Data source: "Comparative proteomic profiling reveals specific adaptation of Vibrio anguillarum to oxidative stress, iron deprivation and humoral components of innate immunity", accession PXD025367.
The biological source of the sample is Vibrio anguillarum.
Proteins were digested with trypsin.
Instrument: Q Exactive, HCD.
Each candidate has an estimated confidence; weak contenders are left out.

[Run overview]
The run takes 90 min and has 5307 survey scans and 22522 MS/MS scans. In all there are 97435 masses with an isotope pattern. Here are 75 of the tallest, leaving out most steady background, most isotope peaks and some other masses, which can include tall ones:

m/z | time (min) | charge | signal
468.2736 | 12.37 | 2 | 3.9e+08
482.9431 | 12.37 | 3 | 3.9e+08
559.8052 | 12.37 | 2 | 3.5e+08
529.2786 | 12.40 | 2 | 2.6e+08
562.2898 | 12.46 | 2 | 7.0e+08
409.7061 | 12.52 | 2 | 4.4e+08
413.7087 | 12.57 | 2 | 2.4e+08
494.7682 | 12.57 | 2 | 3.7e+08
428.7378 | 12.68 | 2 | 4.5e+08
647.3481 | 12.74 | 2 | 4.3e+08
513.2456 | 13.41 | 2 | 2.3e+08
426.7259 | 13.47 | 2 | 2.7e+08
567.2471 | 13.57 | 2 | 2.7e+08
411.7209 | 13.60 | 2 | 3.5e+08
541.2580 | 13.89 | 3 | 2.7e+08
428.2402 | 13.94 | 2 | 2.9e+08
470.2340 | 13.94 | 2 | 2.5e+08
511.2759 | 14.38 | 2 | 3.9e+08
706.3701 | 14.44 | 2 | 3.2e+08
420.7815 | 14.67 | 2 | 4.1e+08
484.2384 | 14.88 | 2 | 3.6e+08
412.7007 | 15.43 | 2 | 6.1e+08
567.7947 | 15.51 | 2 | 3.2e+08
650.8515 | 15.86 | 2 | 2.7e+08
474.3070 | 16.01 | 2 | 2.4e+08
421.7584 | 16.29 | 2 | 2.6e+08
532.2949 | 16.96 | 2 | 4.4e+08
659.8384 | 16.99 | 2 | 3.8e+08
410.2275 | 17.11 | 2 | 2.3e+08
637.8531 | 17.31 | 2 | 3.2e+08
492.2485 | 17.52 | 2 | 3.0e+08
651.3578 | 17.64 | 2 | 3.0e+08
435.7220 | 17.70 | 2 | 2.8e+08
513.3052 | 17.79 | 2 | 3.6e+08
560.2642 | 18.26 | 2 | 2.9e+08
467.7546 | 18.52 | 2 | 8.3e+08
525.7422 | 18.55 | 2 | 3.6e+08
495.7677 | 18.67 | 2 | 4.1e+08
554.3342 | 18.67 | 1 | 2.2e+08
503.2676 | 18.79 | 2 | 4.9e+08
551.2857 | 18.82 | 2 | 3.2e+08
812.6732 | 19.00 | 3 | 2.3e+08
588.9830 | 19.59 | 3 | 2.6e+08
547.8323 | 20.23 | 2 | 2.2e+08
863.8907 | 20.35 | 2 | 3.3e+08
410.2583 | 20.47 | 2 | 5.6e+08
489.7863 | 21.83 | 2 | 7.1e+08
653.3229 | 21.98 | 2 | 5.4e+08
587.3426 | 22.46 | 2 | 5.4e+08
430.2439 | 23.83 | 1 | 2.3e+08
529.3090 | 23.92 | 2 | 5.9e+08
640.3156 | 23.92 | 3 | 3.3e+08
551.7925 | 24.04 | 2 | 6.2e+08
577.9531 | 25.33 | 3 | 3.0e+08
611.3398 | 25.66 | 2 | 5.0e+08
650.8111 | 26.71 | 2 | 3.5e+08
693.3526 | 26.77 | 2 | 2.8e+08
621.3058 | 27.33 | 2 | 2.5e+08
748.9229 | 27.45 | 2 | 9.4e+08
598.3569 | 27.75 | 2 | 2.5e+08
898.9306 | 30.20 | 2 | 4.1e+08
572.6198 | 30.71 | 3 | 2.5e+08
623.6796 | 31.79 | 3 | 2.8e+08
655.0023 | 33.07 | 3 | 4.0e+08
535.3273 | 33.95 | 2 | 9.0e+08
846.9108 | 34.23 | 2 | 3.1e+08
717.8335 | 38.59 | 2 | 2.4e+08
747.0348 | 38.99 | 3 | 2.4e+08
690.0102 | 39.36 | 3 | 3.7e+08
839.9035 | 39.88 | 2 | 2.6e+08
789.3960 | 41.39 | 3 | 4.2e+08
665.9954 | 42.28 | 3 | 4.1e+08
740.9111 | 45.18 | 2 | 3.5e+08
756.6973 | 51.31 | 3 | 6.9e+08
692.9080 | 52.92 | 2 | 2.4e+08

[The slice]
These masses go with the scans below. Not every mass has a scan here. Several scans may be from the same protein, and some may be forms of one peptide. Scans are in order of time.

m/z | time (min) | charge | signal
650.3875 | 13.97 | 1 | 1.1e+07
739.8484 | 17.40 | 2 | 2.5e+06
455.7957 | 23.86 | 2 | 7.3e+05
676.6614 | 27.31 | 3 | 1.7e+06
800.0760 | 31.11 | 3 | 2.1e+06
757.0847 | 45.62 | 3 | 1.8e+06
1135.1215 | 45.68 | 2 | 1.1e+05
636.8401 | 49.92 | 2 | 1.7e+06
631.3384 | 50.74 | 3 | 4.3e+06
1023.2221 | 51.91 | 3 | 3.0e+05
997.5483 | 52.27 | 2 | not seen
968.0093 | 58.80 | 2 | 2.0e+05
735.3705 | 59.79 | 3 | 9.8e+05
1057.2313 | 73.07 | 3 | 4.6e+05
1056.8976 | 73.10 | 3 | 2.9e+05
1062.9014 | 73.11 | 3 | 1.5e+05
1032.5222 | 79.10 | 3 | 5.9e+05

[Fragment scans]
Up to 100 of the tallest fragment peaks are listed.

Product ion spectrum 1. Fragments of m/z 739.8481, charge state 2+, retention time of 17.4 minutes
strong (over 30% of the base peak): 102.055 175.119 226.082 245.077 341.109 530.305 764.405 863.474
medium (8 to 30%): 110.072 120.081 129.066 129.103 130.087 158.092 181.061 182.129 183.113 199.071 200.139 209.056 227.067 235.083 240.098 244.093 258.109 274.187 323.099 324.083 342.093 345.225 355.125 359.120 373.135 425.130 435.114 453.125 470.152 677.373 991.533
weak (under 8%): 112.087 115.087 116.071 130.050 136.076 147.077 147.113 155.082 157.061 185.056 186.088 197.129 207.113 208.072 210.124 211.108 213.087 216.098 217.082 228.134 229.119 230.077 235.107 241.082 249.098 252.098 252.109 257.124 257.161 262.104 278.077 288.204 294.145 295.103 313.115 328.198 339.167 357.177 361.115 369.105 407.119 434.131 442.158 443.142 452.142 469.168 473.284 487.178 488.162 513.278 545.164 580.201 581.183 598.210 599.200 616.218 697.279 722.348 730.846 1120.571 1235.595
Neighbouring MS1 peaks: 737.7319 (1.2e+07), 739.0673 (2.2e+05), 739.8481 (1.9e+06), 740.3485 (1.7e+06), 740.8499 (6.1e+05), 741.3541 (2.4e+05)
First choice: ENDEQVSFGQAVR
Confidence: 99%
Fragment ions:
m/z 764.41: y7
m/z 175.12: y1
m/z 341.11: b3-H2O
m/z 226.08: b2-H2O
m/z 245.08: int(DE)
m/z 102.06: a1
m/z 530.31: y5
m/z 863.47: y8
m/z 677.37: y6
m/z 345.23: y3
m/z 470.15: b4-H2O
m/z 240.10: int(EQ-H2O)
m/z 244.09: b2
m/z 120.08: F immonium
m/z 258.11: int(EQ)
m/z 991.53: y9
m/z 274.19: y2
m/z 359.12: b3
m/z 355.13: int(DEQ-H2O)
m/z 373.14: int(DEQ)
m/z 158.09: y1-NH3
m/z 342.09: b3-NH3
m/z 200.14: int(QV-CO)
m/z 227.07: b2-NH3
m/z 217.08: int(DE-CO)
m/z 230.08: int(ND)
m/z 488.16: b4
m/z 487.18: int(NDEQ)
m/z 339.17: int(EQV-H2O)
m/z 228.13: int(QV)
m/z 1235.60: y11
m/z 112.09: R-NH3 immonium
m/z 328.20: y3-NH3
m/z 598.21: b5-H2O
m/z 1120.57: y10
m/z 257.12: int(GQA)
m/z 216.10: a2
m/z 357.18: int(EQV)
m/z 186.09: int(GQ)
m/z 616.22: b5
m/z 207.11: int(SF-CO)
m/z 697.28: b6-H2O
m/z 473.28: y4
m/z 257.16: y2-NH3
m/z 730.85: parent-H2O²⁺
m/z 513.28: y5-NH3
m/z 235.11: int(SF)
m/z 599.20: b5-NH3

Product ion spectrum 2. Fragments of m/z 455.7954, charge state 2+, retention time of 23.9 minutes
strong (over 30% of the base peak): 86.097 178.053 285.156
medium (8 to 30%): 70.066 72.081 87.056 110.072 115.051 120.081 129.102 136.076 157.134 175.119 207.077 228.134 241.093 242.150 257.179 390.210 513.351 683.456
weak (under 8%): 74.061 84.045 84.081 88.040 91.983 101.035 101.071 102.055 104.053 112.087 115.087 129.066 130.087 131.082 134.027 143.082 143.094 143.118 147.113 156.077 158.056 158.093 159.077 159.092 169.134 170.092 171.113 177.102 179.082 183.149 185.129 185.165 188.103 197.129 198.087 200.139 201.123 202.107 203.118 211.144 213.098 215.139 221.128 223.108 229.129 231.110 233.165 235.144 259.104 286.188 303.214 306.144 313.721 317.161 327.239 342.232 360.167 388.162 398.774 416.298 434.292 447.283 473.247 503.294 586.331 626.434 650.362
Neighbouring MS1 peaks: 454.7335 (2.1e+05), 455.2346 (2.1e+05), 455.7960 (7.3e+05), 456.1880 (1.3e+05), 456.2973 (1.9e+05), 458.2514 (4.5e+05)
First choice: [+43.0058]-ALGLPIKR
Confidence: 90%
Fragment ions:
m/z 86.10: L/I immonium
m/z 285.16: b3
m/z 513.35: y4
m/z 175.12: y1
m/z 228.13: b2
m/z 257.18: y4²⁺
m/z 115.05: b1
m/z 87.06: a1
m/z 70.07: P immonium
m/z 683.46: y6
m/z 398.77: y7²⁺
m/z 84.08: K-NH3 immonium
m/z 183.15: int(LP-CO)
m/z 143.12: int(LG-CO)
m/z 342.23: y6²⁺
m/z 200.14: a2
m/z 313.72: y5²⁺
m/z 171.11: int(LG)
m/z 211.14: int(LP)
m/z 158.09: y1-NH3
m/z 303.21: y2
m/z 447.28: parent-NH3²⁺
m/z 626.43: y5
m/z 112.09: R-NH3 immonium
m/z 286.19: y2-NH3
m/z 416.30: y3

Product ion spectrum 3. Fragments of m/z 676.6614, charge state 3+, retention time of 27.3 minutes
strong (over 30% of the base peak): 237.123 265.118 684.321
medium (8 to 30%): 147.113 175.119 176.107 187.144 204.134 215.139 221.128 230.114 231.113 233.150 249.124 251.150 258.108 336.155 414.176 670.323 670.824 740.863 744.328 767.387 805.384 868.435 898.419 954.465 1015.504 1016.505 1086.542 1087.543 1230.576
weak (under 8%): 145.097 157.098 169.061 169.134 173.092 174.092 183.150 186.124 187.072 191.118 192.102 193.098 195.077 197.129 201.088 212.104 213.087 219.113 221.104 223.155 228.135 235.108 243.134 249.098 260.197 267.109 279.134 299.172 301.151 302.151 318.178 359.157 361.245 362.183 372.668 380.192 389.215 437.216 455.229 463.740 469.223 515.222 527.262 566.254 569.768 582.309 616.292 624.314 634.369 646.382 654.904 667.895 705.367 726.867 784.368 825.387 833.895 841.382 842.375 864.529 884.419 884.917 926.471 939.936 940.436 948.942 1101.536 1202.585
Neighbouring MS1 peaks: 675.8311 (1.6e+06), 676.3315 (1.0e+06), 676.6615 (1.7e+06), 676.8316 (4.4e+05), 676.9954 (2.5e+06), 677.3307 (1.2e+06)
First choice: TQENRDPIFEHIEGETI
Confidence: 99%
Fragment ions:
m/z 684.32: b11²⁺
m/z 744.33: b6
m/z 233.15: y2
m/z 1230.58: b10
m/z 215.14: y2-H2O
m/z 805.38: b13²⁺
m/z 230.11: b2
m/z 898.42: b15²⁺
m/z 954.47: b8
m/z 740.86: b12²⁺
m/z 414.18: int(FEH)
m/z 833.90: b14²⁺
m/z 940.44: b16-NH3²⁺
m/z 380.19: int(EHI)
m/z 1101.54: b9
m/z 515.22: int(ENRD)
m/z 469.22: b8-NH3²⁺
m/z 362.18: int(EHI-H2O)
m/z 372.67: b6²⁺
m/z 939.94: b16-H2O²⁺
m/z 624.31: int(PIFEH)
m/z 926.47: a8
m/z 213.09: b2-NH3
m/z 212.10: b2-H2O
m/z 841.38: b7
m/z 1202.59: a10
m/z 527.26: int(IFEH)
m/z 359.16: b3
m/z 437.22: int(HIEG)
m/z 948.94: b16²⁺
m/z 825.39: b14-NH3²⁺
Probable second peptide in the scan: TYAFTGQIYMR, charge 2, m/z 675.83; its peaks: y1 175.12, b2 265.12, b3 336.16, y4 582.31, y6 767.39, y7 868.44, y8 1015.50, y9 1086.54

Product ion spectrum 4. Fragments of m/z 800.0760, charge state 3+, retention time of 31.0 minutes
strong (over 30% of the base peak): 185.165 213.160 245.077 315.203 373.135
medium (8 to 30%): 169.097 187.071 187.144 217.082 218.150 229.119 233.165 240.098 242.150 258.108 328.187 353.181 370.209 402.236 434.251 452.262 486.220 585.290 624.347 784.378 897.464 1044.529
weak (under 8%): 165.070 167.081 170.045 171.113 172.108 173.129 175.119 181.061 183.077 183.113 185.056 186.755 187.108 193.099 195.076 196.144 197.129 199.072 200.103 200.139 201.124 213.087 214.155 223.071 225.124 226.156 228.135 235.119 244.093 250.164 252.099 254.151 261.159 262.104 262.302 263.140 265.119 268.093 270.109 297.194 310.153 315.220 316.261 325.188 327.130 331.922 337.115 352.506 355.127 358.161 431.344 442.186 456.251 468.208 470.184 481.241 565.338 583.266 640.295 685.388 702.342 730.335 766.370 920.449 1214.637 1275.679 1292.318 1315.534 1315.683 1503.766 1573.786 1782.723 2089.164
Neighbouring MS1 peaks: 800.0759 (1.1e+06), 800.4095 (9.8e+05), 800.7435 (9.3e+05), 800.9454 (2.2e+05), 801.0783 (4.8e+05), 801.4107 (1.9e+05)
First choice: VLDEQLQAGETGLFLC[+57.0215]TAHPAK
Confidence: 99%
Fragment ions:
m/z 185.17: a2
m/z 315.20: y3
m/z 245.08: int(DE)
m/z 373.14: int(DEQ)
m/z 213.16: b2
m/z 242.15: int(QL)
m/z 328.19: b3
m/z 217.08: int(DE-CO)
m/z 784.38: y7
m/z 187.07: int(GE)
m/z 486.22: int(LDEQ)
m/z 258.11: int(EQ)
m/z 1044.53: y9
m/z 897.46: b8
m/z 218.15: y2
m/z 229.12: int(LD)
m/z 624.35: y6
m/z 240.10: int(EQ-H2O)
m/z 434.25: y4-H2O
m/z 585.29: b5
m/z 169.10: int(PA)
m/z 233.17: int(LF-CO)
m/z 370.21: int(QLQ)
m/z 452.26: y4
m/z 201.12: y2-NH3
m/z 235.12: int(HP)
m/z 470.18: int(C[+57.0215]TAH)
m/z 200.10: int(QA)
m/z 1214.64: y11
m/z 172.11: int(QA-CO)
m/z 1315.68: y12
m/z 214.16: int(QL-CO)
m/z 358.16: int(LDE)
m/z 261.16: int(LF)
m/z 766.37: y7-H2O
m/z 310.15: int(TAH)
m/z 355.13: int(DEQ-H2O)
m/z 200.14: y2-H2O
m/z 297.19: y3-H2O
m/z 171.11: int(GL)

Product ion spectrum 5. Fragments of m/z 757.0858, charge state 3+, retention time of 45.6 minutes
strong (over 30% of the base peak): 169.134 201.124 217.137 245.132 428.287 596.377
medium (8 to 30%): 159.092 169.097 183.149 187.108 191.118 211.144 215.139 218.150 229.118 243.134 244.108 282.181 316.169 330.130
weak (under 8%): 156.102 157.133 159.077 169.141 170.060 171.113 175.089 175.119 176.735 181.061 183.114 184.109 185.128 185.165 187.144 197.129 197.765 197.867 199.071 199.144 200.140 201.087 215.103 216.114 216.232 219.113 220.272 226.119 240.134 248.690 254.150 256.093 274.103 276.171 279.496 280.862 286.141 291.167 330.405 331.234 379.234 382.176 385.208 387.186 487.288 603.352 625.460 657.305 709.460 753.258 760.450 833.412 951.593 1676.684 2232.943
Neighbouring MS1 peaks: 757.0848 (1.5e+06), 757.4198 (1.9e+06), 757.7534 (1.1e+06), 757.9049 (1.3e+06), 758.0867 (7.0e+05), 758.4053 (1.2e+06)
First choice: FKEVVDDVLGTDIELPAPLAK
Confidence: 90%
Fragment ions:
m/z 428.29: y4
m/z 596.38: y6
m/z 201.12: y2-NH3
m/z 218.15: y2
m/z 282.18: int(LPA)
m/z 330.13: int(VDD)
m/z 200.14: y2-H2O
m/z 709.46: y7
m/z 256.09: int(GTD-H2O)
m/z 387.19: int(LGTD)
m/z 951.59: y9
m/z 385.21: int(DVLG)
m/z 833.41: b7
m/z 276.17: b2
m/z 379.23: int(LPAP)
m/z 274.10: int(GTD)
m/z 603.35: b5
m/z 331.23: y3

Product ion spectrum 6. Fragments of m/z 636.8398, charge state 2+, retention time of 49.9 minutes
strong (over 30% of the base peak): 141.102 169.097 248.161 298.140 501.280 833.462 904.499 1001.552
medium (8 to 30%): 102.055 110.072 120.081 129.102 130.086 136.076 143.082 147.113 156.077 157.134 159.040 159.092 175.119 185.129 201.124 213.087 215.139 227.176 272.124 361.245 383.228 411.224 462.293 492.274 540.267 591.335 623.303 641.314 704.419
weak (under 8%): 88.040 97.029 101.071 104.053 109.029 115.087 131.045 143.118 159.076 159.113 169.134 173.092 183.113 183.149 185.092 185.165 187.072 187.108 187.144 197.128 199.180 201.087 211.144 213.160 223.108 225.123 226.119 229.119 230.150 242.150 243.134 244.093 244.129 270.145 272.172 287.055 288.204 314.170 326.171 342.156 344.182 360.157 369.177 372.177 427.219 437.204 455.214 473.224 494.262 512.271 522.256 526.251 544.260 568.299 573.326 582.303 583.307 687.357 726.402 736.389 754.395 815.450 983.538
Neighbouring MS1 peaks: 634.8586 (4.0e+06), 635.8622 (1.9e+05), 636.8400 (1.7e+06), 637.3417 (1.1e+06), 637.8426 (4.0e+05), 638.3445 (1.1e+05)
First choice: no confident match

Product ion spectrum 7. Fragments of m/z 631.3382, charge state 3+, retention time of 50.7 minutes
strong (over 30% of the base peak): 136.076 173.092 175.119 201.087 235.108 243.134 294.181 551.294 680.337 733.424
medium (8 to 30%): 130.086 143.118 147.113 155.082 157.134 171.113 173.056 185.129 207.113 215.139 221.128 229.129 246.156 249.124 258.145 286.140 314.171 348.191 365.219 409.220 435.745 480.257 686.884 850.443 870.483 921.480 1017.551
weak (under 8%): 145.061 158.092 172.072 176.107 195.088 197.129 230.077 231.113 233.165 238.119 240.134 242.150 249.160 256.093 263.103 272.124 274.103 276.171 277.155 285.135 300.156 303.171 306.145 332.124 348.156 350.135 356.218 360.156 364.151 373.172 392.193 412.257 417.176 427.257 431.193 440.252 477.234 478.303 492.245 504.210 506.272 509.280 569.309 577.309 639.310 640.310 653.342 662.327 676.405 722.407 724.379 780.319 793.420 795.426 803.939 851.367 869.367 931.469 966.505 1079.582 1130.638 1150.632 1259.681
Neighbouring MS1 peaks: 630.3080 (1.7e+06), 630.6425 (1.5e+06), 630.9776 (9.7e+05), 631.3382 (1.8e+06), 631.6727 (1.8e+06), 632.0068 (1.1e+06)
First choice: DGIYALELFHGPTLAFK
Confidence: 99%
Fragment ions:
m/z 136.08: Y immonium
m/z 733.42: y7
m/z 294.18: y2
m/z 147.11: y1
m/z 286.14: b3
m/z 258.15: a3
m/z 314.17: int(ALE)
m/z 130.09: y1-NH3
m/z 870.48: y8
m/z 365.22: y3
m/z 173.06: b2
m/z 435.75: y8²⁺
m/z 686.88: y12²⁺
m/z 348.19: y3-NH3
m/z 1017.55: y9
m/z 356.22: int(LEL)
m/z 676.41: y6
m/z 477.23: int(YALE)
m/z 722.41: y13²⁺
m/z 803.94: y14²⁺
m/z 277.16: y2-NH3
m/z 145.06: a2
m/z 1130.64: y10
m/z 276.17: y2-H2O
m/z 1259.68: y11
m/z 431.19: b4-H2O
m/z 478.30: y4
m/z 795.43: y14-NH3²⁺
m/z 509.28: y9²⁺
m/z 427.26: int(ALEL)

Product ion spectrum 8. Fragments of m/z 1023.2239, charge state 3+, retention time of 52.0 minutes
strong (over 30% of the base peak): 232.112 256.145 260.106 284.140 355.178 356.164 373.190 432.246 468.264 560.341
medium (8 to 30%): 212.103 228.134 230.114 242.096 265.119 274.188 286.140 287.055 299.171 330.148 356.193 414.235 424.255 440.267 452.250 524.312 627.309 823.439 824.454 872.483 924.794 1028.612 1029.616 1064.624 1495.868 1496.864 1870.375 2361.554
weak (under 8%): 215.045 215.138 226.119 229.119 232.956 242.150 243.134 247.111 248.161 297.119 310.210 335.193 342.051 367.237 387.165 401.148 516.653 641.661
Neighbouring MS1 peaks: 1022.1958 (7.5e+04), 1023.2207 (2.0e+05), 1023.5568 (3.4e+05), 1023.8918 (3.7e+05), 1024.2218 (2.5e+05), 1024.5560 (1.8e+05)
First choice: QMLISNGQQTMGVALPWAIGANLLKPSTK
Confidence: 90%
Fragment ions:
m/z 432.25: y4
m/z 373.19: b3
m/z 260.11: b2
m/z 284.14: int(PW)
m/z 355.18: b3-H2O
m/z 232.11: a2
m/z 256.15: int(PW-CO)
m/z 560.34: y5
m/z 468.26: b4-H2O
m/z 356.16: b3-NH3
m/z 1496.86: y14 iso1
m/z 1495.87: y14
m/z 228.13: int(NL)
m/z 1029.62: y10 iso1
m/z 1028.61: y10
m/z 414.24: y4-H2O
m/z 230.11: int(QT)
m/z 242.10: b2-H2O
m/z 356.19: int(IGAN)
m/z 286.14: int(PST)
m/z 212.10: int(QT-H2O)
m/z 299.17: int(ANL)
m/z 387.17: int(SNGQ)
m/z 335.19: y3
m/z 248.16: y2
m/z 242.15: int(AIG)

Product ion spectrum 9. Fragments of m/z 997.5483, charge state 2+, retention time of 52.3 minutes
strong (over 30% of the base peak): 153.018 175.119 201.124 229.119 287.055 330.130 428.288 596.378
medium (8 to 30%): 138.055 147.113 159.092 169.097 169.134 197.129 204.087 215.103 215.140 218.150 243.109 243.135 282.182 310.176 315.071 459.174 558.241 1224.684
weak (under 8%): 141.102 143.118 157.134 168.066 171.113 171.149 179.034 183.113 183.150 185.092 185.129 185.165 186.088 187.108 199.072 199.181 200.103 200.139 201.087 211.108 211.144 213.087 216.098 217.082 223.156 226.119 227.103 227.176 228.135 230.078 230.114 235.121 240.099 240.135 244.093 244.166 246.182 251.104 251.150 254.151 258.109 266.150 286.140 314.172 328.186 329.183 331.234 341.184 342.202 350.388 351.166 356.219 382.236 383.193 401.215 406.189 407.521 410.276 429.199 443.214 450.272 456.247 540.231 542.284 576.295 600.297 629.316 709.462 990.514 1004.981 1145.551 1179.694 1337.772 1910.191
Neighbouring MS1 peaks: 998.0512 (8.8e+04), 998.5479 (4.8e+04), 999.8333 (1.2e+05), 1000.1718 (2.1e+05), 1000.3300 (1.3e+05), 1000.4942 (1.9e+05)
Relative to scan 5, the neutral mass is about 275.15 Da lighter. Recurring here: that scan's y2, y3, y4, y6 and y7.
First choice: EVVDDVLGTDIELPAPLAK
Confidence: 90%
Fragment ions:
m/z 428.29: y4
m/z 596.38: y6
m/z 201.12: a2
m/z 330.13: int(VDD)
m/z 229.12: b2
m/z 558.24: b5
m/z 1224.68: y12
m/z 218.15: y2
m/z 310.18: b3-H2O
m/z 147.11: y1
m/z 282.18: int(LPA)
m/z 314.17: int(VVD)
m/z 429.20: int(VVDD)
m/z 709.46: y7
m/z 443.21: b4
m/z 540.23: b5-H2O
m/z 200.14: y2-H2O
m/z 331.23: y3
m/z 211.11: b2-H2O
m/z 1337.77: y13
m/z 450.27: int(PAPLA)
m/z 328.19: b3
m/z 266.15: int(PAP)
m/z 356.22: int(IEL)
m/z 410.28: y4-H2O

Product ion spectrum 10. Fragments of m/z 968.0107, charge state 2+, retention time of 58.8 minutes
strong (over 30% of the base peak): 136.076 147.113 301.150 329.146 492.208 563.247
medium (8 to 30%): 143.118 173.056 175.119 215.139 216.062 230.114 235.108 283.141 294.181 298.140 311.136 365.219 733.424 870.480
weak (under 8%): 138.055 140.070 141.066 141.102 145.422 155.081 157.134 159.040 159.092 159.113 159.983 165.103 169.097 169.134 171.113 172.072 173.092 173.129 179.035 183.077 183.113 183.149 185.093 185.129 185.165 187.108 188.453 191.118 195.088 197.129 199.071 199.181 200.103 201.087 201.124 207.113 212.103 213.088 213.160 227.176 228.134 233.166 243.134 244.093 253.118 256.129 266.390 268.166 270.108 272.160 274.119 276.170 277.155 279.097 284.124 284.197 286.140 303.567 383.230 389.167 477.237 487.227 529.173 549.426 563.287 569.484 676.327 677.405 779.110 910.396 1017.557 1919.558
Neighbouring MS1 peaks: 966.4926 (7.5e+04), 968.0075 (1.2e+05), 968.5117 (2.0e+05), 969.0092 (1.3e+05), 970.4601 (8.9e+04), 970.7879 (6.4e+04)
Relative to scan 7, this peptide measures about 43.01 Da heavier. Recurring here: that scan's y1, y2, y3, y7, y8 and y9. Shifted by that mass: scan 7's b3 to 329.15.
First choice: [+43.0058]-DGIYALELFHGPTLAFK
Confidence: 90%
Fragment ions:
m/z 329.15: b3
m/z 136.08: Y immonium
m/z 492.21: b4
m/z 147.11: y1
m/z 301.15: a3
m/z 563.25: b5
m/z 216.06: b2
m/z 733.42: y7
m/z 294.18: y2
m/z 365.22: y3
m/z 311.14: b3-H2O
m/z 235.11: int(YA)
m/z 143.12: int(GI-CO)
m/z 215.14: int(TL)
m/z 870.48: y8
m/z 243.13: int(LE)
m/z 676.33: b6
m/z 185.13: int(AL)
m/z 1017.56: y9
m/z 383.23: int(PTLA)
m/z 477.24: int(YALE)
m/z 207.11: int(YA-CO)
m/z 157.13: int(AL-CO)
m/z 256.13: int(GPT)
m/z 277.16: y2-NH3
m/z 195.09: int(HG)
m/z 159.04: b1
m/z 155.08: int(GP)
m/z 171.11: int(GI)
m/z 276.17: y2-H2O
m/z 197.13: int(TL-H2O)

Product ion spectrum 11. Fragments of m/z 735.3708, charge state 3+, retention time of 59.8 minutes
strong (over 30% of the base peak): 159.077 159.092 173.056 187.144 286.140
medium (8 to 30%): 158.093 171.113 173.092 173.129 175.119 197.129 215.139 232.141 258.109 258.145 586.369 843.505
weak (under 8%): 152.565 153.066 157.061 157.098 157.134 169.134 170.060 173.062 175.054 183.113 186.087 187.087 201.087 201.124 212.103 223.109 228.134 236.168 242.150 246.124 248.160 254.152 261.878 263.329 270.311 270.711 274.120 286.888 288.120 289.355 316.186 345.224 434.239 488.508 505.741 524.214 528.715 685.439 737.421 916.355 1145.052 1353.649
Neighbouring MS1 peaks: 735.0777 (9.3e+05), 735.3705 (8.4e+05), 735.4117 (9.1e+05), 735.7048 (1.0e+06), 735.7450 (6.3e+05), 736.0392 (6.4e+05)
First choice: none found

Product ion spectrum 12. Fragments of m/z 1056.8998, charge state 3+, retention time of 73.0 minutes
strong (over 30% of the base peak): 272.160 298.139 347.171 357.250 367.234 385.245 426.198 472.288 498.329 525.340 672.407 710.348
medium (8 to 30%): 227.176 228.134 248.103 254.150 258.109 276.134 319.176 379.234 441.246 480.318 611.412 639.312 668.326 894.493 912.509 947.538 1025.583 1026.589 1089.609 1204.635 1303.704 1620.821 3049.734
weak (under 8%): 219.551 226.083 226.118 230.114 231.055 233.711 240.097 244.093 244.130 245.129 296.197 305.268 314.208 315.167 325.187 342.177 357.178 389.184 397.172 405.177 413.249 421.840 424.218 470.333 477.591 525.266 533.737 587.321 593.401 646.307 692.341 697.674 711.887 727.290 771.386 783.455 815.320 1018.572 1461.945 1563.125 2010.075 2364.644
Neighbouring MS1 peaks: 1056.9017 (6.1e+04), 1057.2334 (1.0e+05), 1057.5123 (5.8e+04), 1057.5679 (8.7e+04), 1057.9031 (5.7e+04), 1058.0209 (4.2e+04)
First choice: ILSALIGDELPAEQVNAMVDAAFQFPAPIK
Confidence: 99%
Fragment ions:
m/z 357.25: y3
m/z 525.34: y5
m/z 385.25: b4
m/z 498.33: b5
m/z 426.20: int(PAEQ)
m/z 672.41: y6
m/z 367.23: b4-H2O
m/z 298.14: int(PAE)
m/z 272.16: int(LSA)
m/z 347.17: int(AFQ)
m/z 611.41: b6
m/z 912.51: b9
m/z 1204.64: y11
m/z 480.32: b5-H2O
m/z 1303.70: y12
m/z 254.15: int(LSA-H2O)
m/z 947.54: y8
m/z 227.18: b2
m/z 379.23: int(PAPI)
m/z 1089.61: y10
m/z 639.31: int(PAEQVN)
m/z 258.11: int(EQ)
m/z 228.13: int(QV)
m/z 1026.59: b10 iso1
m/z 276.13: int(FQ)
m/z 1025.58: b10
m/z 894.49: b9-H2O
m/z 230.11: int(EQ-CO)
m/z 1018.57: y9
m/z 314.21: b3
m/z 525.27: int(PAEQV)
m/z 783.46: b8
m/z 405.18: int(DAAF)
m/z 470.33: a5
m/z 296.20: b3-H2O
m/z 240.10: int(EQ-H2O)
m/z 342.18: int(QVN)
m/z 593.40: b6-H2O
m/z 357.18: int(EQV)
m/z 245.13: int(FP)

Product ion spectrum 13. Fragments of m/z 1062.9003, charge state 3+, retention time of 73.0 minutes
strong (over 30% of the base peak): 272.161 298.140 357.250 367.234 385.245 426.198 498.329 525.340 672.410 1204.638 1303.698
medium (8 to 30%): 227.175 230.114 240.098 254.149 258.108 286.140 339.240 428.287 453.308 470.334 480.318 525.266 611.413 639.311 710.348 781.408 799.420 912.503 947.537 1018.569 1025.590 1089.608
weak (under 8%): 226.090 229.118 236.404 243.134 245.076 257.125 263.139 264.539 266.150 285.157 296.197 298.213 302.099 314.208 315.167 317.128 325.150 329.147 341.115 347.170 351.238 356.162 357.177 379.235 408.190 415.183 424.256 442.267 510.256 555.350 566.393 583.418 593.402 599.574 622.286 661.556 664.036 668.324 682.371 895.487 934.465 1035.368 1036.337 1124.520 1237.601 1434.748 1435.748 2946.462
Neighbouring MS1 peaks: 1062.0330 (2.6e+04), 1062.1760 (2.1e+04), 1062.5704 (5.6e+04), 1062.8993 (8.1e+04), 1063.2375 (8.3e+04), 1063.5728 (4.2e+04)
First choice: ILSALIGDELPAEQVNAM[+15.9949]VDAAFQFPAPIK as its M+2 isotope
Confidence: 90%
Fragment ions:
m/z 357.25: y3
m/z 525.34: y5
m/z 385.25: b4
m/z 498.33: b5
m/z 426.20: int(PAEQ)
m/z 672.41: y6
m/z 367.23: b4-H2O
m/z 1204.64: y11
m/z 298.14: int(PAE)
m/z 272.16: int(LSA)
m/z 1303.70: y12
m/z 947.54: y8
m/z 227.18: b2
m/z 254.15: int(LSA-H2O)
m/z 912.50: b9
m/z 480.32: b5-H2O
m/z 470.33: a5
m/z 525.27: int(PAEQV)
m/z 258.11: int(EQ)
m/z 611.41: b6
m/z 1025.59: b10
m/z 1089.61: y10
m/z 230.11: int(EQ-CO)
m/z 639.31: int(PAEQVN)
m/z 1018.57: y9
m/z 428.29: y4
m/z 240.10: int(EQ-H2O)
m/z 339.24: y3-H2O
m/z 286.14: int(IGD)
m/z 296.20: b3-H2O
m/z 302.10: int(GDE)
m/z 593.40: b6-H2O
m/z 379.24: int(PAPI)
m/z 298.21: int(ALI)
m/z 415.18: int(IGDE)
m/z 243.13: int(EL)
m/z 583.42: a6
m/z 266.15: int(PAP)
m/z 357.18: int(EQV)
m/z 285.16: int(VNA)
m/z 314.21: b3
m/z 329.15: int(AEQ)
m/z 245.08: int(DE)
m/z 347.17: int(AFQ)

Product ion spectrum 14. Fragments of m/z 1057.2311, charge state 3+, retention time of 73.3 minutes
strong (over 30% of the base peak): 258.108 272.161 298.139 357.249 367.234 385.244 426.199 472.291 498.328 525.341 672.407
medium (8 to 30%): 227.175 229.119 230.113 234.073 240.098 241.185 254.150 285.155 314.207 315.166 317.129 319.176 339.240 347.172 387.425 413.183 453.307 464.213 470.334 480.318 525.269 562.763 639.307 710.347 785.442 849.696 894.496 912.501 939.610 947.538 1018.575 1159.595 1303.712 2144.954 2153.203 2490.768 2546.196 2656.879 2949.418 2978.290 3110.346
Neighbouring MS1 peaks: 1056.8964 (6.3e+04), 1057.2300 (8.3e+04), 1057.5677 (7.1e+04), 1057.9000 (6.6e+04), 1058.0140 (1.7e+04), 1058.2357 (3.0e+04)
First choice: ILSALIGDELPAEQVNAMVDAAFQFPAPIK as its M+1 isotope
Confidence: 85%
Fragment ions:
m/z 357.25: y3
m/z 525.34: y5
m/z 385.24: b4
m/z 498.33: b5
m/z 272.16: int(LSA)
m/z 426.20: int(PAEQ)
m/z 672.41: y6
m/z 298.14: int(PAE)
m/z 367.23: b4-H2O
m/z 258.11: int(EQ)
m/z 639.31: int(PAEQVN)
m/z 1018.58: y9
m/z 227.18: b2
m/z 254.15: int(LSA-H2O)
m/z 470.33: a5
m/z 480.32: b5-H2O
m/z 230.11: int(EQ-CO)
m/z 912.50: b9
m/z 947.54: y8
m/z 347.17: int(AFQ)
m/z 894.50: b9-H2O
m/z 1303.71: y12
m/z 285.16: int(VNA)
m/z 525.27: int(PAEQV)
m/z 339.24: y3-H2O
m/z 314.21: b3
m/z 317.13: int(NAM)
m/z 240.10: int(EQ-H2O)

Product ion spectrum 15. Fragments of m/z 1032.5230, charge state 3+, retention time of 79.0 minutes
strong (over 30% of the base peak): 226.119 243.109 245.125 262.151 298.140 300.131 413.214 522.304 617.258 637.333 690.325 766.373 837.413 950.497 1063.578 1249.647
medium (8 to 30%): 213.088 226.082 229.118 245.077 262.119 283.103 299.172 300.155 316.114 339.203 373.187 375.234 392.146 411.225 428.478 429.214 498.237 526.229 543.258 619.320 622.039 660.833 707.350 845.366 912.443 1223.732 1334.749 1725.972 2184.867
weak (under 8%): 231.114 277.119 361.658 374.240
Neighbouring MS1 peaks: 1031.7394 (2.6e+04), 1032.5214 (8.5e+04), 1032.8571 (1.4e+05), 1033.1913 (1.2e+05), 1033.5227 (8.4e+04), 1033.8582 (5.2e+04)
First choice: NQGLFFPAELPQFEDIDALLAEDFISR
Confidence: 99%
Fragment ions:
m/z 226.12: int(PQ)
m/z 837.41: y7
m/z 522.30: y4
m/z 243.11: b2
m/z 298.14: int(PAE)
m/z 262.15: y2
m/z 766.37: y6
m/z 300.13: b3
m/z 950.50: y8
m/z 617.26: int(PQFED)
m/z 637.33: y5
m/z 690.33: b6-NH3
m/z 1249.65: y11
m/z 1063.58: y9
m/z 413.21: b4
m/z 245.13: y2-NH3
m/z 226.08: b2-NH3
m/z 373.19: int(PQF)
m/z 375.23: y3
m/z 316.11: int(AED)
m/z 392.15: int(FED)
m/z 245.08: int(ED)
m/z 283.10: b3-NH3
m/z 229.12: int(DI)
m/z 339.20: int(LPQ)
m/z 707.35: b6
m/z 299.17: int(QGL)
m/z 411.23: int(PAEL)
m/z 543.26: b5-NH3
m/z 300.16: int(IDA)
m/z 619.32: y5-H2O
m/z 277.12: int(FE)

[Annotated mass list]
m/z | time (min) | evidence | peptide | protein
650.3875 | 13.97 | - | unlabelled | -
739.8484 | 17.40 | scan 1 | ENDEQVSFGQAVR | Threonine synthase (A0AAW4AWB6)
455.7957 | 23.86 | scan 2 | [+43.0058]-ALGLPIKR | Threonine synthase (A0AAW4AWB6)
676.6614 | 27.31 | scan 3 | TQENRDPIFEHIEGETI | alsS
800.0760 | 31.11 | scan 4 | VLDEQLQAGETGLFLC[+57.0215]TAHPAK | Threonine synthase (A0AAW4AWB6)
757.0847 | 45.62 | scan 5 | FKEVVDDVLGTDIELPAPLAK | Threonine synthase (A0AAW4AWB6)
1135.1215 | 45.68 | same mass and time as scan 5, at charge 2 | FKEVVDDVLGTDIELPAPLAK | Threonine synthase (A0AAW4AWB6)
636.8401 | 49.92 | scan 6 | unlabelled | -
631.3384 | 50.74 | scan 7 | DGIYALELFHGPTLAFK | Threonine synthase (A0AAW4AWB6)
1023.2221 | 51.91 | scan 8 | QMLISNGQQTMGVALPWAIGANLLKPSTK | alsS
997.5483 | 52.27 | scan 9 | EVVDDVLGTDIELPAPLAK | Threonine synthase (A0AAW4AWB6)
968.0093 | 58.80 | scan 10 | [+43.0058]-DGIYALELFHGPTLAFK | Threonine synthase (A0AAW4AWB6)
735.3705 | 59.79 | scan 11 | unlabelled | -
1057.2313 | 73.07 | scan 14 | ILSALIGDELPAEQVNAMVDAAFQFPAPIK as its M+1 isotope | Threonine synthase (A0AAW4AWB6)
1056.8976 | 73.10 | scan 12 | ILSALIGDELPAEQVNAMVDAAFQFPAPIK | Threonine synthase (A0AAW4AWB6)
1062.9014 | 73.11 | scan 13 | ILSALIGDELPAEQVNAM[+15.9949]VDAAFQFPAPIK as its M+2 isotope | Threonine synthase (A0AAW4AWB6)
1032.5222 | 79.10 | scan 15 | NQGLFFPAELPQFEDIDALLAEDFISR | Threonine synthase (A0AAW4AWB6)

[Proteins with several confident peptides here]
- Scans 1, 2, 4, 5, 7, 9, 10, 12, 13, 14 and 15: 8 peptides of Threonine synthase (EAY07_05585, A0AAW4AWB6). These scans cover residues 8-20, 26-52, 56-85, 89-105, 259-266 and 358-400 of its 427 residues.
- Scans 3 and 8: 2 peptides of Acetolactate synthase AlsS (alsS, A0AAW4AYN4). These scans cover residues 409-437 and 551-567 of its 567 residues.